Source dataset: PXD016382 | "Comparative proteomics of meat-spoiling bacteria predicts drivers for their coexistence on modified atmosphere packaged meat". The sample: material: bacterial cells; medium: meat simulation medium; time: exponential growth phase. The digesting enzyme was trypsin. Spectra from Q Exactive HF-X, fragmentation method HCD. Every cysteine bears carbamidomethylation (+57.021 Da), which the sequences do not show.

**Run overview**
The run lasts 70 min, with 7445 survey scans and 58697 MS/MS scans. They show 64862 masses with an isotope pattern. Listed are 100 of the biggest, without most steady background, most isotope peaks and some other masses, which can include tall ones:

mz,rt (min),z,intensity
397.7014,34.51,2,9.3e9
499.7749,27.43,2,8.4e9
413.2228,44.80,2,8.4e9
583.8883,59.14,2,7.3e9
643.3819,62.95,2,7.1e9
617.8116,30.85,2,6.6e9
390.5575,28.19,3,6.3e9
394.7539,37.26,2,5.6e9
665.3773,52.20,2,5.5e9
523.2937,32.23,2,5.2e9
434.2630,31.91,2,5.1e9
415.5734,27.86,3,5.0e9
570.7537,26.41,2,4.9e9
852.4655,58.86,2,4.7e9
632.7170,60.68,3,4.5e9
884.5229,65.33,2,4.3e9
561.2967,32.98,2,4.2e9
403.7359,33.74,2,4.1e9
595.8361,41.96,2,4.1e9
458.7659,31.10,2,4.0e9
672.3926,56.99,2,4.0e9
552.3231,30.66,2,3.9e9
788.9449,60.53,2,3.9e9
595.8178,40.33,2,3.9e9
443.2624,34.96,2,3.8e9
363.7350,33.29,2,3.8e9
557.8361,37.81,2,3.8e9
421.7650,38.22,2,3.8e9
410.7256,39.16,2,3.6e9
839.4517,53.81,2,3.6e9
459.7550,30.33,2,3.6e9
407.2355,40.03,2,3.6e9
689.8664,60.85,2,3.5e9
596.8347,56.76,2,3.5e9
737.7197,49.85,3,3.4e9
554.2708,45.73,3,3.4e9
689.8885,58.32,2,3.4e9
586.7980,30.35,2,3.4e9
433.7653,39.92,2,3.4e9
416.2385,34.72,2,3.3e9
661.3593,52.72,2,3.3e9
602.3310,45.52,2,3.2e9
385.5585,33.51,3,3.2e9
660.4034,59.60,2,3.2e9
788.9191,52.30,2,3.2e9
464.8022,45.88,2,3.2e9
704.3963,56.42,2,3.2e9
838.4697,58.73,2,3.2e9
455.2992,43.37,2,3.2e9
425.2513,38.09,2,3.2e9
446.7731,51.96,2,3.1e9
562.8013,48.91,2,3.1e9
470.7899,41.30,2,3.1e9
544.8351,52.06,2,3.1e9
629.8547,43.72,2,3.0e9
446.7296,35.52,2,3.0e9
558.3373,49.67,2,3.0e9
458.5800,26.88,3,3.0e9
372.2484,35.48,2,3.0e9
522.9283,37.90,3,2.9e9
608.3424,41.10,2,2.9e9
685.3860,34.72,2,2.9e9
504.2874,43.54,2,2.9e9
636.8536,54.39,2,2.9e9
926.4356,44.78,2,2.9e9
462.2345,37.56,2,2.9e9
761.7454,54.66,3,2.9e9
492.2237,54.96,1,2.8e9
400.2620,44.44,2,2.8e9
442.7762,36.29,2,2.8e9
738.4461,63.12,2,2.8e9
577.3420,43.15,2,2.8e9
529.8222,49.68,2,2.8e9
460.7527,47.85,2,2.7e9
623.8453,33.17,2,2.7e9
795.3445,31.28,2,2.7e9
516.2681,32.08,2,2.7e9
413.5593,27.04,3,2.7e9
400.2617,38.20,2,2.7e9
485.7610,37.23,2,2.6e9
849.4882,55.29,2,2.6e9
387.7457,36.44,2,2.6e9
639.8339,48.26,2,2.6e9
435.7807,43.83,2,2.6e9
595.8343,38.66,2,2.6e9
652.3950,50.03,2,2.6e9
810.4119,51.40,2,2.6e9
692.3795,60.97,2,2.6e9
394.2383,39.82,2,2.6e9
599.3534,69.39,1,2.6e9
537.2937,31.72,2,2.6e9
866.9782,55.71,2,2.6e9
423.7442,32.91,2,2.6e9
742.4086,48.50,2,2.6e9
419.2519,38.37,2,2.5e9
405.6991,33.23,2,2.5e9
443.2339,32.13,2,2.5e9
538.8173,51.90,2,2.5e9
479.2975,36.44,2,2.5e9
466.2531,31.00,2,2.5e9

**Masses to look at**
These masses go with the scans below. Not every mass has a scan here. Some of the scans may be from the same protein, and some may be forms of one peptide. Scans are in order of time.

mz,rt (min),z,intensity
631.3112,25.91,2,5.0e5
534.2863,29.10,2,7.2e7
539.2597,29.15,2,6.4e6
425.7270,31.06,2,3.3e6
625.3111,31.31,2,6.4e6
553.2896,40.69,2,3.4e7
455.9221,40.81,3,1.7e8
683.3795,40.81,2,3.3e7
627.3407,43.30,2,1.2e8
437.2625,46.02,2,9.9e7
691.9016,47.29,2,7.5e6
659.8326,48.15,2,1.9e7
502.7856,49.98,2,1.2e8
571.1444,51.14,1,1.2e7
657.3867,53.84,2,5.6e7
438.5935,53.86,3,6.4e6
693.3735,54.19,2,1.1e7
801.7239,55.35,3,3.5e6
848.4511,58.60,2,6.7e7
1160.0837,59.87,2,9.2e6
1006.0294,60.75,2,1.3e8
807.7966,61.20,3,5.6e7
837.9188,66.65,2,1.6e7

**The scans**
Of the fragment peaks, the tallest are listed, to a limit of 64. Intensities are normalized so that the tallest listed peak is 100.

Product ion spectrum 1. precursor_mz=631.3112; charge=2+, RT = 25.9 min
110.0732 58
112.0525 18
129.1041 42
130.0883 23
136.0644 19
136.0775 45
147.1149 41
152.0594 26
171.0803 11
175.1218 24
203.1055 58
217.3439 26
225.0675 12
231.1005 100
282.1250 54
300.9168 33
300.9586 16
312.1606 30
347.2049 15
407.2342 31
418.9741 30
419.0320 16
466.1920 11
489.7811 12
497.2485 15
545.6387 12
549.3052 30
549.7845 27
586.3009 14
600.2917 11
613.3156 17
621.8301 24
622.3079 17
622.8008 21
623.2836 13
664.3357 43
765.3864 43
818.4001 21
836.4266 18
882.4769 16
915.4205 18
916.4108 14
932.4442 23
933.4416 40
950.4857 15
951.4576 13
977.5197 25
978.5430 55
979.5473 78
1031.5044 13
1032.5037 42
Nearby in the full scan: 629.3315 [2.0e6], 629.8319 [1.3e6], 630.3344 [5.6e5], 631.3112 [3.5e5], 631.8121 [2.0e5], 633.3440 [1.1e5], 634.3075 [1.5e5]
Assigned peaks: no assignments
Putative IDs: none found

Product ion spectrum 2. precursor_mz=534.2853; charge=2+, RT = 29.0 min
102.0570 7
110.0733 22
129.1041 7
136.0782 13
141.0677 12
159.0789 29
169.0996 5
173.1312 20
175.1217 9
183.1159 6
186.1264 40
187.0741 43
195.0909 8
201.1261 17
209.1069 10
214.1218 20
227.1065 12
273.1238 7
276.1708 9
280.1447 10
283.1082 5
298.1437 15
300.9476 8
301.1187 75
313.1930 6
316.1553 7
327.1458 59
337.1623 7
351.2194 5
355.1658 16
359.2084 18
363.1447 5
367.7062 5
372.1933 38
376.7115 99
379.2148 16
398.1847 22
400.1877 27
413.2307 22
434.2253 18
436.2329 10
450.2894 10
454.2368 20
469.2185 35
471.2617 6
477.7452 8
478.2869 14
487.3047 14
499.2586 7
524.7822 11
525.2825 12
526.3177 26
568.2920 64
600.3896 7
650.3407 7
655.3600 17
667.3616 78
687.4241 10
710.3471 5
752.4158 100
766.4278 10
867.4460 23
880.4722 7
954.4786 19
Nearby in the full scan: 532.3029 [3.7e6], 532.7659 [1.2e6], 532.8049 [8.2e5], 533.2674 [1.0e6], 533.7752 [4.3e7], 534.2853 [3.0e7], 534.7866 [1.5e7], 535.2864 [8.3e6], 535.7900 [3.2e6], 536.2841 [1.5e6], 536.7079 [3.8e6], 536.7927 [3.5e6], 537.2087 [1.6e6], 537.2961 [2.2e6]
Assigned peaks: 175.1217 = y1 | 276.1708 = y2 | 413.2307 = y3 | 526.3177 = y4 | 655.3600 = y5 | 752.4158 = y6 | 376.7115 = y6^2 | 867.4460 = y7 | 434.2253 = y7^2 | 954.4786 = y8 | 477.7452 = y8^2 | 201.1261 = b2 | 316.1553 = b3 | 367.7062 = y6-H2O^2 | 183.1159 = b2-H2O | 298.1437 = b3-H2O | 173.1312 = a2 | 525.2825 = precursor-H2O^2 | 102.0570 = imm(E) | 110.0733 = imm(H)
Putative IDs: {"LSDPEIHTR": "99%"}

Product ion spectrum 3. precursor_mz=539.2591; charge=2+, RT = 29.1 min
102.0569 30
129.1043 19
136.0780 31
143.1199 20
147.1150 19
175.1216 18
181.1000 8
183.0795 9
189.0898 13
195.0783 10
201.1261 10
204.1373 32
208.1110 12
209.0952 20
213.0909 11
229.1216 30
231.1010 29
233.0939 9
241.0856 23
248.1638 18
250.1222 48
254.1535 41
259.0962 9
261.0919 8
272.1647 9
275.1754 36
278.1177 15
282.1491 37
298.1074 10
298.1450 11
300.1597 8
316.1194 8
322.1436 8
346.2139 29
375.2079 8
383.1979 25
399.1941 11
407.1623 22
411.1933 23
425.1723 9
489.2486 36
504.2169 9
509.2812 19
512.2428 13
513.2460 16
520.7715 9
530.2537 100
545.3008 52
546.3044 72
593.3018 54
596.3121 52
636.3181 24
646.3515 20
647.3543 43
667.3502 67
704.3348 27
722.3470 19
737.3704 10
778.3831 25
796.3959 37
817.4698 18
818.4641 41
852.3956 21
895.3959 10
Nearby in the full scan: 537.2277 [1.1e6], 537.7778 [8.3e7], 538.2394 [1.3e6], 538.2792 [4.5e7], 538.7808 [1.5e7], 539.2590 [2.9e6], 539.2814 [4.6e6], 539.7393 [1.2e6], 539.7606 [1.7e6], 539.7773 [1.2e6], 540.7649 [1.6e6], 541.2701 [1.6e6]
Assigned peaks: 175.1216 = y1 | 375.2079 = y3 | 489.2486 = y4 | 636.3181 = y5 | 737.3704 = y6 | 852.3956 = y7 | 208.1110 = b2-H2O | 209.0952 = b2-NH3 | 425.1723 = b4-NH3 | 530.2537 = precursor-H2O^2 | 102.0569 = imm(E)
Putative IDs: {"QPDTFNAER": "99%"}

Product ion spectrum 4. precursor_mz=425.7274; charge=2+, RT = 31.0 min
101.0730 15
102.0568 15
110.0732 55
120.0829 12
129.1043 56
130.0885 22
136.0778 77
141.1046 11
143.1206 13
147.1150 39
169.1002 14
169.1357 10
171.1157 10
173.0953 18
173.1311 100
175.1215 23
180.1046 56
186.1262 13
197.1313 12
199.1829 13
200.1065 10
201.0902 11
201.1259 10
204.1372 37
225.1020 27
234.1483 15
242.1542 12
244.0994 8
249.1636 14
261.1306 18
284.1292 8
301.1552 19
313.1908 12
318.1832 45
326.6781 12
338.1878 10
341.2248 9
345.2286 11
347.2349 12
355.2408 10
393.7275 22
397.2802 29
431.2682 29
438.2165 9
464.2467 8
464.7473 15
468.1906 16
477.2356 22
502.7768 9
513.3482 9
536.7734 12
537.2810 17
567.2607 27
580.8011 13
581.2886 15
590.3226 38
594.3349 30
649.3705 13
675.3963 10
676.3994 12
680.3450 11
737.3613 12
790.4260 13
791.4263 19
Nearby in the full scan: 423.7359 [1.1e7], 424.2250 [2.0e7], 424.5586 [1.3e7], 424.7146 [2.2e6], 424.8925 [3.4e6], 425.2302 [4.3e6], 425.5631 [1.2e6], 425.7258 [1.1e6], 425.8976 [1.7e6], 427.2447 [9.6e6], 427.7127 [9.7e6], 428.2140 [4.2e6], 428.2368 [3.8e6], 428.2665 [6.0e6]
Assigned peaks: 147.1150 = y1 | 477.2356 = y5 | 590.3226 = y6 | 737.3613 = y7 | 261.1306 = b2 | 129.1043 = y1-H2O | 130.0885 = y1-NH3 | 197.1313 = b2-CH4SO | 393.7275 = precursor-CH4SO^2
Putative IDs: {"LM[Oxidation]IGGTDK": "90%"}

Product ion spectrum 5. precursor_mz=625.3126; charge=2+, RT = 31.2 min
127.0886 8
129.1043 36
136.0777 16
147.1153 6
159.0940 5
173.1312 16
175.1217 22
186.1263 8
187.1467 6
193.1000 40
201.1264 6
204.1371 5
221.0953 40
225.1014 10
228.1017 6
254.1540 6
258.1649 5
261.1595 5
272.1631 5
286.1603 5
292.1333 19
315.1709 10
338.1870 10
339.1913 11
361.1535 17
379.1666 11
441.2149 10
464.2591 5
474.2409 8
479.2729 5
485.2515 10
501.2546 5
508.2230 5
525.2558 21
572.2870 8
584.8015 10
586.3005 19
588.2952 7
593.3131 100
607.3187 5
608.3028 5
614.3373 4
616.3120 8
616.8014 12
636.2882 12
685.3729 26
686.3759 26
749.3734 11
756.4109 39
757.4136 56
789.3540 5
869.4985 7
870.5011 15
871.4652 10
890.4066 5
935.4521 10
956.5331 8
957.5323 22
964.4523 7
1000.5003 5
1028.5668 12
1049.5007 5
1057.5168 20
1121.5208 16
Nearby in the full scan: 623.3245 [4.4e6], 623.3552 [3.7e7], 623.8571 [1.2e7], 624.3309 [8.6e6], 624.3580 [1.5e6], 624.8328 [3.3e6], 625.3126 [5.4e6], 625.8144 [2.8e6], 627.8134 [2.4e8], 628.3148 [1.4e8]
Assigned peaks: 175.1217 = y1 | 508.2230 = y4 | 636.2882 = y5 | 749.3734 = y6 | 935.4521 = y7 | 1121.5208 = y9 | 186.1263 = b2 | 315.1709 = b3 | 501.2546 = b4 | 614.3373 = b5 | 572.2870 = y5-CH4SO | 1000.5003 = y8-CH4SO | 1057.5168 = y9-CH4SO | 593.3131 = precursor-CH4SO^2 | 616.3120 = precursor-H2O^2 | 616.8014 = precursor-NH3^2 | 159.0940 = imm(W)
Putative IDs: {"KGEWIQM[Oxidation]ADR": "90%"}
Probably co-isolated: GYASIAVTGSHGK/2 at m/z 624.33, with 147.1153 = y1 | 204.1371 = y2 | 221.0953 = b2 | 292.1333 = b3 | 379.1666 = b4 | 485.2515 = y5 | 586.3005 = y6 | 685.3729 = y7 | 756.4109 = y8 | 869.4985 = y9 | 956.5331 = y10

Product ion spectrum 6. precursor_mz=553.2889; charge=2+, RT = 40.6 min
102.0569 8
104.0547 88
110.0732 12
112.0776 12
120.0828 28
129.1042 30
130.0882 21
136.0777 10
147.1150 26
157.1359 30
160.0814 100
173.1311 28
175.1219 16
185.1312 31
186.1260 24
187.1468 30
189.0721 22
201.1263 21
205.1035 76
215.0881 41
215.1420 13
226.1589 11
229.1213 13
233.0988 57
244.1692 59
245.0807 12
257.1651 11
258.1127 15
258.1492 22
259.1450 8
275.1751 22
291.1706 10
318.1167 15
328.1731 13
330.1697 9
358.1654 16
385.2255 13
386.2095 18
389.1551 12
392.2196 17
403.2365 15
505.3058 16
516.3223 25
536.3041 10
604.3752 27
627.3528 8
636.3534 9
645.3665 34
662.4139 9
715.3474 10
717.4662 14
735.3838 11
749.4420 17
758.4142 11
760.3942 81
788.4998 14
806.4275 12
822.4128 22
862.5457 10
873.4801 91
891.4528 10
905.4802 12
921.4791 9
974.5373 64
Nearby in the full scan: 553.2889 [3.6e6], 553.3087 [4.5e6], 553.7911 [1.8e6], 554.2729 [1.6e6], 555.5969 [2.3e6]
Assigned peaks: 147.1150 = y1 | 275.1751 = y2 | 403.2365 = y3 | 516.3223 = y4 | 645.3665 = y5 | 760.3942 = y6 | 873.4801 = y7 | 974.5373 = y8 | 233.0988 = b2 | 129.1042 = y1-H2O | 130.0882 = y1-NH3 | 257.1651 = y2-H2O | 258.1492 = y2-NH3 | 385.2255 = y3-H2O | 386.2095 = y3-NH3 | 627.3528 = y5-H2O | 215.0881 = b2-H2O | 328.1731 = b3-H2O | 205.1035 = a2 | 187.1468 = int(TL-CO) | 201.1263 = int(LD-CO) | 215.1420 = int(TL) | 229.1213 = int(LD) | 245.0807 = int(DE) | 330.1697 = int(TLD) | 358.1654 = int(LDE) | 102.0569 = imm(E) | 104.0547 = imm(M)
Putative IDs: {"MTLDELQQK": "99%"}
Probably co-isolated: MGEAIVITSGK/2 at m/z 553.31, with 189.0721 = b2 | 291.1706 = y3 | 318.1167 = b3 | 389.1551 = b4 | 392.2196 = y4 | 505.3058 = y5 | 604.3752 = y6 | 717.4662 = y7 | 788.4998 = y8

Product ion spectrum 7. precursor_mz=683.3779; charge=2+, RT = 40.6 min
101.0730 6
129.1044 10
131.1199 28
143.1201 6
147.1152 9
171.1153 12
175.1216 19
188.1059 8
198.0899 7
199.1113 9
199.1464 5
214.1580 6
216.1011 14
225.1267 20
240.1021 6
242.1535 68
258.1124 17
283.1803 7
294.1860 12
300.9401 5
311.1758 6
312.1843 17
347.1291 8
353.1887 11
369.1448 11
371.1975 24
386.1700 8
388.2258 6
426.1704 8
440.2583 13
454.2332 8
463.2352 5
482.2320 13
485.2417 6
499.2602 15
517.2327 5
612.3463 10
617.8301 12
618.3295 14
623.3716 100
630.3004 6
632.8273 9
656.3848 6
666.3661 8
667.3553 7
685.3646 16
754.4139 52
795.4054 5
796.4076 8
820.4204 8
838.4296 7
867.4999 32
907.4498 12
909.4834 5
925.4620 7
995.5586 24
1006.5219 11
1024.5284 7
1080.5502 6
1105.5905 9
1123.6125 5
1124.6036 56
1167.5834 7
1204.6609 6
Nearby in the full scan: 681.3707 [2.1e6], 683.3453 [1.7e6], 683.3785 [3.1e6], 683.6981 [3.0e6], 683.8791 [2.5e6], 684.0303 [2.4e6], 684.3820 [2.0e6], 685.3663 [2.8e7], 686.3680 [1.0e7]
Assigned peaks: 175.1216 = y1 | 312.1843 = y2 | 623.3716 = y5 | 754.4139 = y6 | 867.4999 = y7 | 995.5586 = y8 | 1124.6036 = y9 | 242.1535 = b2 | 371.1975 = b3 | 499.2602 = b4 | 612.3463 = b5 | 617.8301 = y10-H2O^2 | 225.1267 = b2-NH3 | 353.1887 = b3-H2O | 482.2320 = b4-NH3 | 214.1580 = a2 | 171.1153 = int(PT-CO) | 199.1113 = int(PT) | 240.1021 = int(QE-H2O) | 258.1124 = int(QE) | 386.1700 = int(QEQ) | 101.0730 = imm(Q) | 618.3295 = y10-H2O^2 M+1
Putative IDs: {"IQEQLMPTIHR": "99%"}

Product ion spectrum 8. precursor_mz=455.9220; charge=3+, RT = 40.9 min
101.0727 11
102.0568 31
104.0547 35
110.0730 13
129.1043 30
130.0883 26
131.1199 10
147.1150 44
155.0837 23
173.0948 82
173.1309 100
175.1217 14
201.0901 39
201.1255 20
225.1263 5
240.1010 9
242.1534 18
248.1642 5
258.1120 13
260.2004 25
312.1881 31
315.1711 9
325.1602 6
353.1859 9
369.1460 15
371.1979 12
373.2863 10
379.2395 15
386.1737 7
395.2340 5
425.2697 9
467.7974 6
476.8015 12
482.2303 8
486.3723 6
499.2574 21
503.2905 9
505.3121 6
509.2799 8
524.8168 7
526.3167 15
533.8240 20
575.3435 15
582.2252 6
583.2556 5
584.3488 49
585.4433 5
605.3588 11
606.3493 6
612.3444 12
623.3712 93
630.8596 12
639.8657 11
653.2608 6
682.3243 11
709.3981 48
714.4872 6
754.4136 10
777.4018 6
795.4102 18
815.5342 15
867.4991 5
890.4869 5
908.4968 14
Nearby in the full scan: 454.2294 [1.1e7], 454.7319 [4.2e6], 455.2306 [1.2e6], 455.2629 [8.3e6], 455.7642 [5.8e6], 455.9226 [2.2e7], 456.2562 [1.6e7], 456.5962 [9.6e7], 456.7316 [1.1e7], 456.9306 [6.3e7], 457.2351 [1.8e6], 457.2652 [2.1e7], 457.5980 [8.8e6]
The same neutral mass as scan 7, in a different charge state and at about the same time. The peaks in common include that scan's b2, b3, b4, b5, y1, y5, y6 and y7.
Assigned peaks: 175.1217 = y1 | 425.2697 = y3 | 526.3167 = y4 | 623.3712 = y5 | 312.1881 = y5^2 | 754.4136 = y6 | 867.4991 = y7 | 242.1534 = b2 | 371.1979 = b3 | 499.2574 = b4 | 612.3444 = b5 | 605.3588 = y5-H2O | 606.3493 = y5-NH3 | 225.1263 = b2-NH3 | 353.1859 = b3-H2O | 482.2303 = b4-NH3 | 584.3488 = a5 | 386.1737 = int(QEQ) | 101.0727 = imm(Q) | 102.0568 = imm(E) | 104.0547 = imm(M) | 110.0730 = imm(H)
Putative IDs: {"IQEQLMPTIHR": "99%"}
Probably co-isolated: AETGGHTEVLLLK/3 at m/z 456.60, with 147.1150 = y1 | 201.0901 = b2 | 260.2004 = y2 | 373.2863 = y3 | 486.3723 = y4 | 585.4433 = y5 | 714.4872 = y6 | 815.5342 = y7

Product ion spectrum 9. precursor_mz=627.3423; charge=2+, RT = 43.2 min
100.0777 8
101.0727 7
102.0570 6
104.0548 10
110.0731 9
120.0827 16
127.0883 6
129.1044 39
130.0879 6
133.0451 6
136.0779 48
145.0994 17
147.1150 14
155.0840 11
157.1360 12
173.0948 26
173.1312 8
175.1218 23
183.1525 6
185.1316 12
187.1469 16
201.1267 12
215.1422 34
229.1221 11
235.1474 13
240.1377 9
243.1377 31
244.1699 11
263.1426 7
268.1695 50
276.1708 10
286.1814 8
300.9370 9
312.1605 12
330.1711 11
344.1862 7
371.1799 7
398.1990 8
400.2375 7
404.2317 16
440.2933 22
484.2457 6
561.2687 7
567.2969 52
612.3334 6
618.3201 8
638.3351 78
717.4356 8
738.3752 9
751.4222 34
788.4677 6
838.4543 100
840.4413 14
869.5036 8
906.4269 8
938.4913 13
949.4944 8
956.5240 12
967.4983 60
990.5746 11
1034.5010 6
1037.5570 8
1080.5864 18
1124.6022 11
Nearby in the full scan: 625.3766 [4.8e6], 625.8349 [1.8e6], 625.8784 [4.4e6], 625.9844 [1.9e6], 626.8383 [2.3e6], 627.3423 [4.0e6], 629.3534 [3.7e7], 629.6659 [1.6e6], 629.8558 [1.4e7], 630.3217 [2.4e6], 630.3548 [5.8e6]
Assigned peaks: no assignments
Putative IDs: unknown

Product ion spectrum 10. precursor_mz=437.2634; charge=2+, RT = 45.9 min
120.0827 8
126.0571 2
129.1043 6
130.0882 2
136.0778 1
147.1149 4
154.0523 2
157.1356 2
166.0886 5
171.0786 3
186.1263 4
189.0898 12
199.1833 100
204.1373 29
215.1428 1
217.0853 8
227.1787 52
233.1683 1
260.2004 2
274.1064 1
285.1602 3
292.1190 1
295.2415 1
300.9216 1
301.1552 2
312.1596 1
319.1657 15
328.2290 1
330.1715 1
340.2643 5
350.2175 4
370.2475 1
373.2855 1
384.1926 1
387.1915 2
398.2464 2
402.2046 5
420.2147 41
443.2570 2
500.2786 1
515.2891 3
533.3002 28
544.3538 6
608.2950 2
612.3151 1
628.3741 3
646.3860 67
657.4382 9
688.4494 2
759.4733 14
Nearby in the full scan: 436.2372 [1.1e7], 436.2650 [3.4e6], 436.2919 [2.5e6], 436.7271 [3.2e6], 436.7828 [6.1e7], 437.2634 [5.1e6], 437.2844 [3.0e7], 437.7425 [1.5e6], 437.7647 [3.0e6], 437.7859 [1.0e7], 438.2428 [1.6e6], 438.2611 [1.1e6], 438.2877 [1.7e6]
Assigned peaks: 147.1149 = y1 | 260.2004 = y2 | 373.2855 = y3 | 544.3538 = y5 | 657.4382 = y6 | 217.0853 = b2 | 330.1715 = b3 | 387.1915 = b4 | 129.1043 = y1-H2O | 130.0882 = y1-NH3 | 312.1596 = b3-H2O | 189.0898 = a2
Putative IDs: {"SELGNLLK": "90%"}

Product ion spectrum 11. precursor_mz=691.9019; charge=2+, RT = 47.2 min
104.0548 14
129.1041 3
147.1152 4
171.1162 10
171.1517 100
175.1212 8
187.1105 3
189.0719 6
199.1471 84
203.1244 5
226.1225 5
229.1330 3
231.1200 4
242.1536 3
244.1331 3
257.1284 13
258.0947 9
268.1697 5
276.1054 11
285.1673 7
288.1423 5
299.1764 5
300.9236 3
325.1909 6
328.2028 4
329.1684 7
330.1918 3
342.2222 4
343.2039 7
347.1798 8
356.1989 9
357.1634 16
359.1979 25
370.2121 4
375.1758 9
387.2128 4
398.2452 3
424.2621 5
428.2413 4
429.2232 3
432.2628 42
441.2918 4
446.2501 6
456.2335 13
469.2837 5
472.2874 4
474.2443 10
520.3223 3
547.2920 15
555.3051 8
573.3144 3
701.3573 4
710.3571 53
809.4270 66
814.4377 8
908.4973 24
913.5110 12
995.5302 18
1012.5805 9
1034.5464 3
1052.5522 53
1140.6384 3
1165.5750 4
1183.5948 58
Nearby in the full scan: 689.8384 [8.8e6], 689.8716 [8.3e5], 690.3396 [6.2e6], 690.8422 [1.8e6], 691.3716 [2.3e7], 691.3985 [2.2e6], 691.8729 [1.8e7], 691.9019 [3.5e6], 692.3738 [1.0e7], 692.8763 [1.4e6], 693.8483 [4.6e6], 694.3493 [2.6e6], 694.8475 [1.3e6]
Assigned peaks: no assignments
Putative IDs: unassigned

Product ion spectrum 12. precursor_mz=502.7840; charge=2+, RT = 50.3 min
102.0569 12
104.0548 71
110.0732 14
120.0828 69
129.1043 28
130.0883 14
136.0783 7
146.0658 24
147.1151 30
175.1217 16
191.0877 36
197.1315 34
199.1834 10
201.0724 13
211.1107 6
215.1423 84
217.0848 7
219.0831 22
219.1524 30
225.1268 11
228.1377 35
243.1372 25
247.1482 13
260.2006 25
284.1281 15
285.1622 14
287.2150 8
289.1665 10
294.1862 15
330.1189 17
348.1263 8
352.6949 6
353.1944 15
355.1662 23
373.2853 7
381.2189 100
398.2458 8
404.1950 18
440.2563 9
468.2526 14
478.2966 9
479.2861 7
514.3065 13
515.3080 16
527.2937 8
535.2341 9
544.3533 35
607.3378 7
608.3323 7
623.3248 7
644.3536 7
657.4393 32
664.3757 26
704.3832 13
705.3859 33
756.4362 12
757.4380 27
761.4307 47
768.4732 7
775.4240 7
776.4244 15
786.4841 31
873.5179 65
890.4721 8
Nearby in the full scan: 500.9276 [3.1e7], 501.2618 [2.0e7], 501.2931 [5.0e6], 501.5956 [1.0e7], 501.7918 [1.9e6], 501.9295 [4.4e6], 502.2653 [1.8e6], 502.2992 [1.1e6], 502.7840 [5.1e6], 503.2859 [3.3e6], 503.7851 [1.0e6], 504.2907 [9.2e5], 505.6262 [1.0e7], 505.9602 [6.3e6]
Against scan 10, this peptide measures about 131.04 Da heavier. The peaks in common include that scan's y1, y2, y3, y5 and y6. Shifted by that mass: that scan's b2 to 348.1263 (b3 here).
Assigned peaks: 147.1151 = y1 | 260.2006 = y2 | 373.2853 = y3 | 544.3533 = y5 | 657.4393 = y6 | 786.4841 = y7 | 873.5179 = y8 | 219.0831 = b2 | 348.1263 = b3 | 129.1043 = y1-H2O | 130.0883 = y1-NH3 | 768.4732 = y7-H2O | 201.0724 = b2-H2O | 330.1189 = b3-H2O | 191.0877 = a2 | 285.1622 = int(LGN) | 398.2458 = int(LGNL) | 102.0569 = imm(E) | 104.0548 = imm(M)
Putative IDs: {"MSELGNLLK": "99%"}

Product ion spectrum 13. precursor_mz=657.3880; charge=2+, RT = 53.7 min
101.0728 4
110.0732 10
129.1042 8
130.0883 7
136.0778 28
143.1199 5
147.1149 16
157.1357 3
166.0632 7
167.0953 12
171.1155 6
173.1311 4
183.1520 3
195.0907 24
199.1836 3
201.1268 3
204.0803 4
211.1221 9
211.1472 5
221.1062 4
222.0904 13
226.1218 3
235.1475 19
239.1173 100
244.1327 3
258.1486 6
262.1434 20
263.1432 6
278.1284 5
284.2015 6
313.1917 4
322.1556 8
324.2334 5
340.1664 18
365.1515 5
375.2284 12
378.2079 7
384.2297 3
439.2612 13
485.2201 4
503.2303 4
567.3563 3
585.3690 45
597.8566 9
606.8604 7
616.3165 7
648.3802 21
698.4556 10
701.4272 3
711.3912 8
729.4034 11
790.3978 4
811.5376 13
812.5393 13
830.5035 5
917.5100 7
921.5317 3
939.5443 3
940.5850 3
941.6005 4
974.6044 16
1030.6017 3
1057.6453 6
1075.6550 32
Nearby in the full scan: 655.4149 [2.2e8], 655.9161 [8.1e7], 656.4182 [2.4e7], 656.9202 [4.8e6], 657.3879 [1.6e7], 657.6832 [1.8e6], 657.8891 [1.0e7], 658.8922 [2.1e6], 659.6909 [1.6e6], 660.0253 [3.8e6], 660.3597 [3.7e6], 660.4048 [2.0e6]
Assigned peaks: 147.1149 = y1 | 262.1434 = y2 | 375.2284 = y3 | 585.3690 = y5 | 698.4556 = y6 | 811.5376 = y7 | 974.6044 = y8 | 1075.6550 = y9 | 606.8604 = y10^2 | 239.1173 = b2 | 340.1664 = b3 | 503.2303 = b4 | 616.3165 = b5 | 729.4034 = b6 | 939.5443 = b8 | 129.1042 = y1-H2O | 130.0883 = y1-NH3 | 244.1327 = y2-H2O | 567.3563 = y5-H2O | 1057.6453 = y9-H2O | 597.8566 = y10-H2O^2 | 221.1062 = b2-H2O | 322.1556 = b3-H2O | 485.2201 = b4-H2O | 711.3912 = b6-H2O | 921.5317 = b8-H2O | 211.1221 = a2 | 648.3802 = precursor-H2O^2 | 183.1520 = int(LP-CO) | 211.1472 = int(LP) | 324.2334 = int(LLP) | 378.2079 = int(TYL) | 439.2612 = int(PLLD) | 110.0732 = imm(H) | 136.0778 = imm(Y) | 812.5393 = y7 M+1
Putative IDs: {"THTYLLPLLDK": "99%"}

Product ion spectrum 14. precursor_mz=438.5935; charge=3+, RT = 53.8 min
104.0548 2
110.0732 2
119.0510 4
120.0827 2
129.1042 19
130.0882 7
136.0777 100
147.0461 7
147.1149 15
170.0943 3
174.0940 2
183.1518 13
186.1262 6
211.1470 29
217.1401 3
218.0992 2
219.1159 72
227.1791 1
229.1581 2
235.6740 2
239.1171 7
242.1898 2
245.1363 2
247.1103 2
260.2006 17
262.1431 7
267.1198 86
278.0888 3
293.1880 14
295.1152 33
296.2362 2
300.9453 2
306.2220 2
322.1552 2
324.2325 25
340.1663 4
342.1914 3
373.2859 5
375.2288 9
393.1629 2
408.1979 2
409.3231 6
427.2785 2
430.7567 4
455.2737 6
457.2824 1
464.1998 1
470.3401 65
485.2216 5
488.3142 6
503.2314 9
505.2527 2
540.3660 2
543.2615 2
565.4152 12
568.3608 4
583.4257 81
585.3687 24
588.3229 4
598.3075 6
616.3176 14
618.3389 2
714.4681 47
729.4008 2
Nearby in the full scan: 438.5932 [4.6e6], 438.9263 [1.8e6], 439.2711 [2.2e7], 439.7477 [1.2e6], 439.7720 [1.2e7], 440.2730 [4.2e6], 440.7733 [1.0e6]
Same neutral mass as scan 13, in a different charge state and at about the same time. Shared peaks include scan 13's b3, b4, b5, b6, y1, y2, y3 and y5.
Assigned peaks: 147.1149 = y1 | 262.1431 = y2 | 375.2288 = y3 | 488.3142 = y4 | 585.3687 = y5 | 293.1880 = y5^2 | 239.1171 = b2 | 340.1663 = b3 | 503.2314 = b4 | 616.3176 = b5 | 729.4008 = b6 | 129.1042 = y1-H2O | 130.0882 = y1-NH3 | 322.1552 = b3-H2O | 485.2216 = b4-H2O | 598.3075 = b5-H2O | 588.3229 = a5 | 324.2325 = int(LLP) | 110.0732 = imm(H) | 136.0777 = imm(Y)
Putative IDs: {"THTYLLPLLDK": "99%"}

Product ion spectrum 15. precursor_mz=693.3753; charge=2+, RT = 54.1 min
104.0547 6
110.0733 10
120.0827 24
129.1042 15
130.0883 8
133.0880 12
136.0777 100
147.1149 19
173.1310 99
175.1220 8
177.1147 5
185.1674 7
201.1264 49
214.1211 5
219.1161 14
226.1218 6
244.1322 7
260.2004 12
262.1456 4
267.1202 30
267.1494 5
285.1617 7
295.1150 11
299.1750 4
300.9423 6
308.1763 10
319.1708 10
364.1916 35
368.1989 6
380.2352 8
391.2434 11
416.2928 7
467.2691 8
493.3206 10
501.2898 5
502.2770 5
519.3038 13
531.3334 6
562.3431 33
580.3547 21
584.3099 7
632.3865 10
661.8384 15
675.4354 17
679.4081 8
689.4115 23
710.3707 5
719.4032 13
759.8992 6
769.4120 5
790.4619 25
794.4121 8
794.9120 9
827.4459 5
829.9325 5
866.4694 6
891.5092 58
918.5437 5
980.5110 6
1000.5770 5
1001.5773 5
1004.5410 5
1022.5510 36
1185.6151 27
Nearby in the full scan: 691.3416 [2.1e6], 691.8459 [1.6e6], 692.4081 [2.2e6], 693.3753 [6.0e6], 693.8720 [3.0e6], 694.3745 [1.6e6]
Assigned peaks: 147.1149 = y1 | 260.2004 = y2 | 391.2434 = y3 | 519.3038 = y4 | 632.3865 = y5 | 689.4115 = y6 | 790.4619 = y7 | 891.5092 = y8 | 1022.5510 = y9 | 1185.6151 = y10 | 201.1264 = b2 | 364.1916 = b3 | 129.1042 = y1-H2O | 130.0883 = y1-NH3 | 501.2898 = y4-H2O | 502.2770 = y4-NH3 | 1004.5410 = y9-H2O | 584.3099 = y10-H2O^2 | 173.1310 = a2 | 267.1202 = int(YM-CO) | 295.1150 = int(YM) | 299.1750 = int(GIQ) | 104.0547 = imm(M) | 136.0777 = imm(Y)
Putative IDs: {"SLYMTTGIQMLK": "99%"}

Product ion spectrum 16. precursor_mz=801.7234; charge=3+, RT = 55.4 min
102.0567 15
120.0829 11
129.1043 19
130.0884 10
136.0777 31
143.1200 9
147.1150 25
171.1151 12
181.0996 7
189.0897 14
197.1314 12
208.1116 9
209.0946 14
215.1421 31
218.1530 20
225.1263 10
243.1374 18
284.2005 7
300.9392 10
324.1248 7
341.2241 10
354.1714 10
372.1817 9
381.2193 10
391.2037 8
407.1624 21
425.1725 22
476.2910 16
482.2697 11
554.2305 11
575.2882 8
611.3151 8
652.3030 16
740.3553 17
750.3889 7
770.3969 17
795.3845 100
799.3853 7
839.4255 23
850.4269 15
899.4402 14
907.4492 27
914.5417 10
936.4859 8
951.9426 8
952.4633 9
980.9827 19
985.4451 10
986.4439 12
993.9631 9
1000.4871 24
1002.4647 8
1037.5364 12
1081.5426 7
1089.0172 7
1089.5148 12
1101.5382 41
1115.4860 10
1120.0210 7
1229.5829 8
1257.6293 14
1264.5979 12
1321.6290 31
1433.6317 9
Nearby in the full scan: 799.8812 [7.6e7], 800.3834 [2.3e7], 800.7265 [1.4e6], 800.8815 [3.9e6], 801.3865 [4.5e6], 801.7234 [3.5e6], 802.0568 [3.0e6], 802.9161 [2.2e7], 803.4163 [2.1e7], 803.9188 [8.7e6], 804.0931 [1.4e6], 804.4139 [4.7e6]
Assigned peaks: 147.1150 = y1 | 218.1530 = y2 | 381.2193 = y3 | 482.2697 = y4 | 611.3151 = y5 | 740.3553 = y6 | 839.4255 = y7 | 750.3889 = y12^2 | 850.4269 = y14^2 | 907.4492 = y15^2 | 980.9827 = y16^2 | 1089.0172 = y18^2 | 129.1043 = y1-H2O | 130.0884 = y1-NH3 | 208.1116 = b2-H2O | 209.0946 = b2-NH3 | 324.1248 = b3-NH3 | 425.1725 = b4-NH3 | 652.3030 = b11-H2O^2 | 1433.6317 = b12-NH3 | 951.9426 = b16-H2O^2 | 1002.4647 = b17-H2O^2 | 1120.0210 = b19-NH3^2 | 795.3845 = precursor-H2O^3 | 215.1421 = int(EI-CO) | 225.1263 = int(EI-H2O) | 243.1374 = int(EI) | 102.0567 = imm(E) | 120.0829 = imm(F) | 136.0777 = imm(Y) | 1089.5148 = y18^2 M+1
Putative IDs: {"QPDTFNAERFDEIVEETYAK selected as M+1": "98%"}

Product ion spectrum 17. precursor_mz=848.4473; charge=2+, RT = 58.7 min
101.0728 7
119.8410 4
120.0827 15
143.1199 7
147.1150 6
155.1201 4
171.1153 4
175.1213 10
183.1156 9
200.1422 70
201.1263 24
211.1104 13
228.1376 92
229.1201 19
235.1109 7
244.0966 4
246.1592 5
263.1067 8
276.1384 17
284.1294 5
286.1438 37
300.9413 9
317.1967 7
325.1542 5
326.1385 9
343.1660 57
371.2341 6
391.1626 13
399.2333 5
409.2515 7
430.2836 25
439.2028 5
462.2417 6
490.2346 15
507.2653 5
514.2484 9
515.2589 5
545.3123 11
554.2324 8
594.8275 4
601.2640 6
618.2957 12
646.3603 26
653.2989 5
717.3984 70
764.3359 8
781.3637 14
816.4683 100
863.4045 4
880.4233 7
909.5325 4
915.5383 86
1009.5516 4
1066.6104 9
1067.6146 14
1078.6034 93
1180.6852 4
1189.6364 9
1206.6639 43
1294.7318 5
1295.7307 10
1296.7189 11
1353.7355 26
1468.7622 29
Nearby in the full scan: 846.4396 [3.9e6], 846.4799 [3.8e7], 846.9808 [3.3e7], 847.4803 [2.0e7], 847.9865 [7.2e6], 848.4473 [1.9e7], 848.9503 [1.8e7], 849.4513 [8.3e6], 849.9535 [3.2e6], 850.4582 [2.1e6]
Assigned peaks: 175.1213 = y1 | 246.1592 = y2 | 317.1967 = y3 | 430.2836 = y4 | 545.3123 = y5 | 646.3603 = y6 | 717.3984 = y7 | 816.4683 = y8 | 915.5383 = y9 | 1078.6034 = y10 | 1206.6639 = y11 | 1353.7355 = y12 | 1468.7622 = y13 | 228.1376 = b2 | 343.1660 = b3 | 490.2346 = b4 | 618.2957 = b5 | 781.3637 = b6 | 880.4233 = b7 | 1189.6364 = y11-NH3 | 594.8275 = y11-H2O^2 | 211.1104 = b2-NH3 | 325.1542 = b3-H2O | 326.1385 = b3-NH3 | 601.2640 = b5-NH3 | 764.3359 = b6-NH3 | 863.4045 = b7-NH3 | 200.1422 = a2 | 462.2417 = a4 | 143.1199 = int(VA-CO) | 171.1153 = int(VA) | 201.1263 = int(LD-CO) | 229.1201 = int(LD) | 235.1109 = int(DF-CO) | 263.1067 = int(DF) | 276.1384 = int(FQ) | 371.2341 = int(VVAT) | 439.2028 = int(FQY) | 554.2324 = int(DFQY) | 101.0728 = imm(Q) | 120.0827 = imm(F)
Putative IDs: {"NLDFQYVVATDLAAR": "90%"}

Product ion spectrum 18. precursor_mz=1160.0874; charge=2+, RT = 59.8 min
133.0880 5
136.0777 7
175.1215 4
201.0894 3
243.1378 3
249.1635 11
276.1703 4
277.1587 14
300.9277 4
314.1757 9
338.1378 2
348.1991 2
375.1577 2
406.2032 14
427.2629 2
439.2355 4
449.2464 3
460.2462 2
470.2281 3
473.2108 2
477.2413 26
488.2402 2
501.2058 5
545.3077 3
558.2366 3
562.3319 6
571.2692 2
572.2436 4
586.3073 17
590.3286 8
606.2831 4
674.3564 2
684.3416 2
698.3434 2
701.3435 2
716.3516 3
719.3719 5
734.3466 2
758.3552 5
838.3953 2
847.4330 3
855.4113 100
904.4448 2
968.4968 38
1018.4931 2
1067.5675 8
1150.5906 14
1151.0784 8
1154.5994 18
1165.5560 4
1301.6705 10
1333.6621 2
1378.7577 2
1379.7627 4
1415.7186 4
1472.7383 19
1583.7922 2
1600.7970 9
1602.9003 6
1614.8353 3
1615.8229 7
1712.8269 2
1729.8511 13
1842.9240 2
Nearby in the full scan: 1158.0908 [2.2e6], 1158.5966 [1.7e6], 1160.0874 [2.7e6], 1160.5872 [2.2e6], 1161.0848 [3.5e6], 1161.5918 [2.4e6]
Assigned peaks: 175.1215 = y1 | 276.1703 = y2 | 439.2355 = y3 | 586.3073 = y4 | 758.3552 = y6 | 855.4113 = y7 | 968.4968 = y8 | 1067.5675 = y9 | 1154.5994 = y10 | 1301.6705 = y11 | 1415.7186 = y12 | 1472.7383 = y13 | 1600.7970 = y14 | 1729.8511 = y15 | 1842.9240 = y16 | 277.1587 = b2 | 406.2032 = b3 | 477.2413 = b4 | 590.3286 = b5 | 719.3719 = b6 | 847.4330 = b7 | 1018.4931 = b9 | 1712.8269 = y15-NH3 | 1333.6621 = b12-H2O | 249.1635 = a2 | 449.2464 = a4 | 562.3319 = a5 | 1151.0784 = precursor-H2O^2 | 201.0894 = int(EA) | 243.1378 = int(LE) | 314.1757 = int(LEA) | 427.2629 = int(LEAI) | 136.0777 = imm(Y)
Putative IDs: {"YLEAIEQGNFSVLPGDFYTR": "99%"}

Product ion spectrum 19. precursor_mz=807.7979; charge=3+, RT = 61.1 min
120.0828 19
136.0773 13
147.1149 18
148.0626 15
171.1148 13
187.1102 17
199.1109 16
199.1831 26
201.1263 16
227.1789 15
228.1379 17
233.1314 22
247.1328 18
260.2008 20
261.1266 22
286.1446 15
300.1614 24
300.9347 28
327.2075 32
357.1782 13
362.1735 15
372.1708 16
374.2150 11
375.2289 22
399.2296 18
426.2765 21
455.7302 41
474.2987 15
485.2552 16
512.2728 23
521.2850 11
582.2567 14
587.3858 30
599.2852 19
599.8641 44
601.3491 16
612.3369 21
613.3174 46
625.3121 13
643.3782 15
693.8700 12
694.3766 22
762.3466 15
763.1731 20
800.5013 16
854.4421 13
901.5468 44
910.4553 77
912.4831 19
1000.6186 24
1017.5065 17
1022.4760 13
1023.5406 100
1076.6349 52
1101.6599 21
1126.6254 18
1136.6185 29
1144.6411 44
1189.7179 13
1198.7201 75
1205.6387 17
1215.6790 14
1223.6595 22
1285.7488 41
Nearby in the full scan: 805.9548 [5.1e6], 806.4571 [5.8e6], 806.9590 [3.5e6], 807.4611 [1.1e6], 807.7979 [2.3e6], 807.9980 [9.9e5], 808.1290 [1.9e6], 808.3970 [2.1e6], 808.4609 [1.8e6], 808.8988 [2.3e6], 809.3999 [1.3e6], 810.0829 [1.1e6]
Assigned peaks: 147.1149 = y1 | 260.2008 = y2 | 375.2289 = y3 | 474.2987 = y4 | 587.3858 = y5 | 800.5013 = y7 | 901.5468 = y8 | 1000.6186 = y9 | 1101.6599 = y10 | 1198.7201 = y11 | 599.8641 = y11^2 | 1285.7488 = y12 | 643.3782 = y12^2 | 372.1708 = b3 | 485.2552 = b4 | 613.3174 = b5 | 910.4553 = b8 | 455.7302 = b8^2 | 1023.5406 = b9 | 512.2728 = b9^2 | 1136.6185 = b10 | 1223.6595 = b11 | 612.3369 = b11^2 | 1205.6387 = b11-H2O | 171.1148 = int(PT-CO) | 199.1109 = int(PT) | 199.1831 = int(II-CO) | 201.1263 = int(IS) | 227.1789 = int(II) | 286.1446 = int(SPT) | 327.2075 = int(NVL) | 399.2296 = int(ISPT) | 426.2765 = int(NVLV) | 136.0773 = imm(Y)
Putative IDs: {"YAHIQPEAIISPTVTNVLVDLK": "99%"}
Probably co-isolated: EGNQAVYPYLFSVE/2 at m/z 808.40, with 148.0626 = y1 | 247.1328 = y2 | 599.2852 = b6 | 762.3466 = b7 | 854.4421 = y7 | 1017.5065 = y8 | 1022.4760 = b9

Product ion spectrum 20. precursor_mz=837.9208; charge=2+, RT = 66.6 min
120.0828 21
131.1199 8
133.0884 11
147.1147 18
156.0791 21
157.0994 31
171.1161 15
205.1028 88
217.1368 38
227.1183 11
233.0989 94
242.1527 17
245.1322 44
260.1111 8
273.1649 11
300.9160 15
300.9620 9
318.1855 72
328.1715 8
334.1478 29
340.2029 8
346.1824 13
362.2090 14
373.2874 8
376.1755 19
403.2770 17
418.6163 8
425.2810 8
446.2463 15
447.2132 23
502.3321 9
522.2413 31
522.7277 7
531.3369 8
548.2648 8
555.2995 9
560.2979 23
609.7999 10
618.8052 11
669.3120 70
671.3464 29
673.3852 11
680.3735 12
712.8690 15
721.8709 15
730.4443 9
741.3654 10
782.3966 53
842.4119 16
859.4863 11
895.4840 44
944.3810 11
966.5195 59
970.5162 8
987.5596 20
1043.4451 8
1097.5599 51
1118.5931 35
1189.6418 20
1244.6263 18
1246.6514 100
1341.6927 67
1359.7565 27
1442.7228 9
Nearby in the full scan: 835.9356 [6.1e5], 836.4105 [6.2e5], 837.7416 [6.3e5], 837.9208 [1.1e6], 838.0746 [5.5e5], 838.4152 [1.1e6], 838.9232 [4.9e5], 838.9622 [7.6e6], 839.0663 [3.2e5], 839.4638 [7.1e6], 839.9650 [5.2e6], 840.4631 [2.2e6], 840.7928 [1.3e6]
Assigned peaks: 147.1147 = y1 | 362.2090 = y3 | 522.2413 = y4 | 669.3120 = y5 | 782.3966 = y6 | 895.4840 = y7 | 966.5195 = y8 | 1097.5599 = y9 | 1244.6263 = y10 | 1341.6927 = y11 | 671.3464 = y11^2 | 721.8709 = y12^2 | 233.0989 = b2 | 334.1478 = b3 | 712.8690 = y12-H2O^2 | 205.1028 = a2 | 217.1368 = int(PF-CO) | 245.1322 = int(PF) | 328.1715 = int(TPF-H2O) | 346.1824 = int(TPF) | 376.1755 = int(PFM) | 447.2132 = int(PFMA) | 560.2979 = int(PFMAL) | 673.3852 = int(PFMALI) | 120.0828 = imm(F)
Putative IDs: {"TMTPFMALIFCNTK": "99%"}

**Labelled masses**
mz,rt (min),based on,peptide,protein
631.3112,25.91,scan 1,unknown,-
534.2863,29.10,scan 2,LSDPEIHTR,cshB
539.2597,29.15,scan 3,QPDTFNAER,Uncharacterized conserved protein (A0A2X0QHS7)
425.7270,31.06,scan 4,LM[Oxidation]IGGTDK,cshB
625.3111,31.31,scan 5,KGEWIQM[Oxidation]ADR,cshB
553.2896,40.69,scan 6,MTLDELQQK,Cell shape determination factor (A0A2X0QLB5)
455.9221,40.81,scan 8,IQEQLMPTIHR,cshB
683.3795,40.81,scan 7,IQEQLMPTIHR,cshB
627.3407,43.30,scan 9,unknown,-
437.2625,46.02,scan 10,SELGNLLK,Cell shape determination factor (A0A2X0QLB5)
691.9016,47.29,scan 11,unknown,-
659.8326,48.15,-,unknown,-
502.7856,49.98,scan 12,MSELGNLLK,Cell shape determination factor (A0A2X0QLB5)
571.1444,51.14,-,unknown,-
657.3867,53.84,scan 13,THTYLLPLLDK,cshB
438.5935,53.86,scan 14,THTYLLPLLDK,cshB
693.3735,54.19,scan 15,SLYMTTGIQMLK,Uncharacterized conserved protein (A0A2X0QHS7)
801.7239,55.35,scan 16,QPDTFNAERFDEIVEETYAK selected as M+1,Uncharacterized conserved protein (A0A2X0QHS7)
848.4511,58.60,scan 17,NLDFQYVVATDLAAR,cshB
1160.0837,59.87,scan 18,YLEAIEQGNFSVLPGDFYTR,Cell shape determination factor (A0A2X0QLB5)
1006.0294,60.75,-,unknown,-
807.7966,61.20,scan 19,YAHIQPEAIISPTVTNVLVDLK,cshB
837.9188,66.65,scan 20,TMTPFMALIFCNTK,cshB

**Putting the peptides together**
- Scans 2, 4, 5, 7, 8, 13, 14, 17, 19 and 20: 8 peptides of DEAD-box ATP-dependent RNA helicase CshB (cshB, A0A1D2K914). These scans cover residues 32-42, 57-67, 100-116, 208-229, 243-256, 294-308 and 375-384 of its 447 residues.
- Scans 3, 15 and 16: 3 peptides of Uncharacterized conserved protein (BTBSAS_20016, A0A2X0QHS7). These scans cover residues 11-22 and 104-123 of its 207 residues.
- Scans 6, 10, 12 and 18: 4 peptides of Cell shape determination factor (BTBSAS_30149, A0A2X0QLB5). These scans cover residues 1-9, 17-25 and 32-51 of its 290 residues.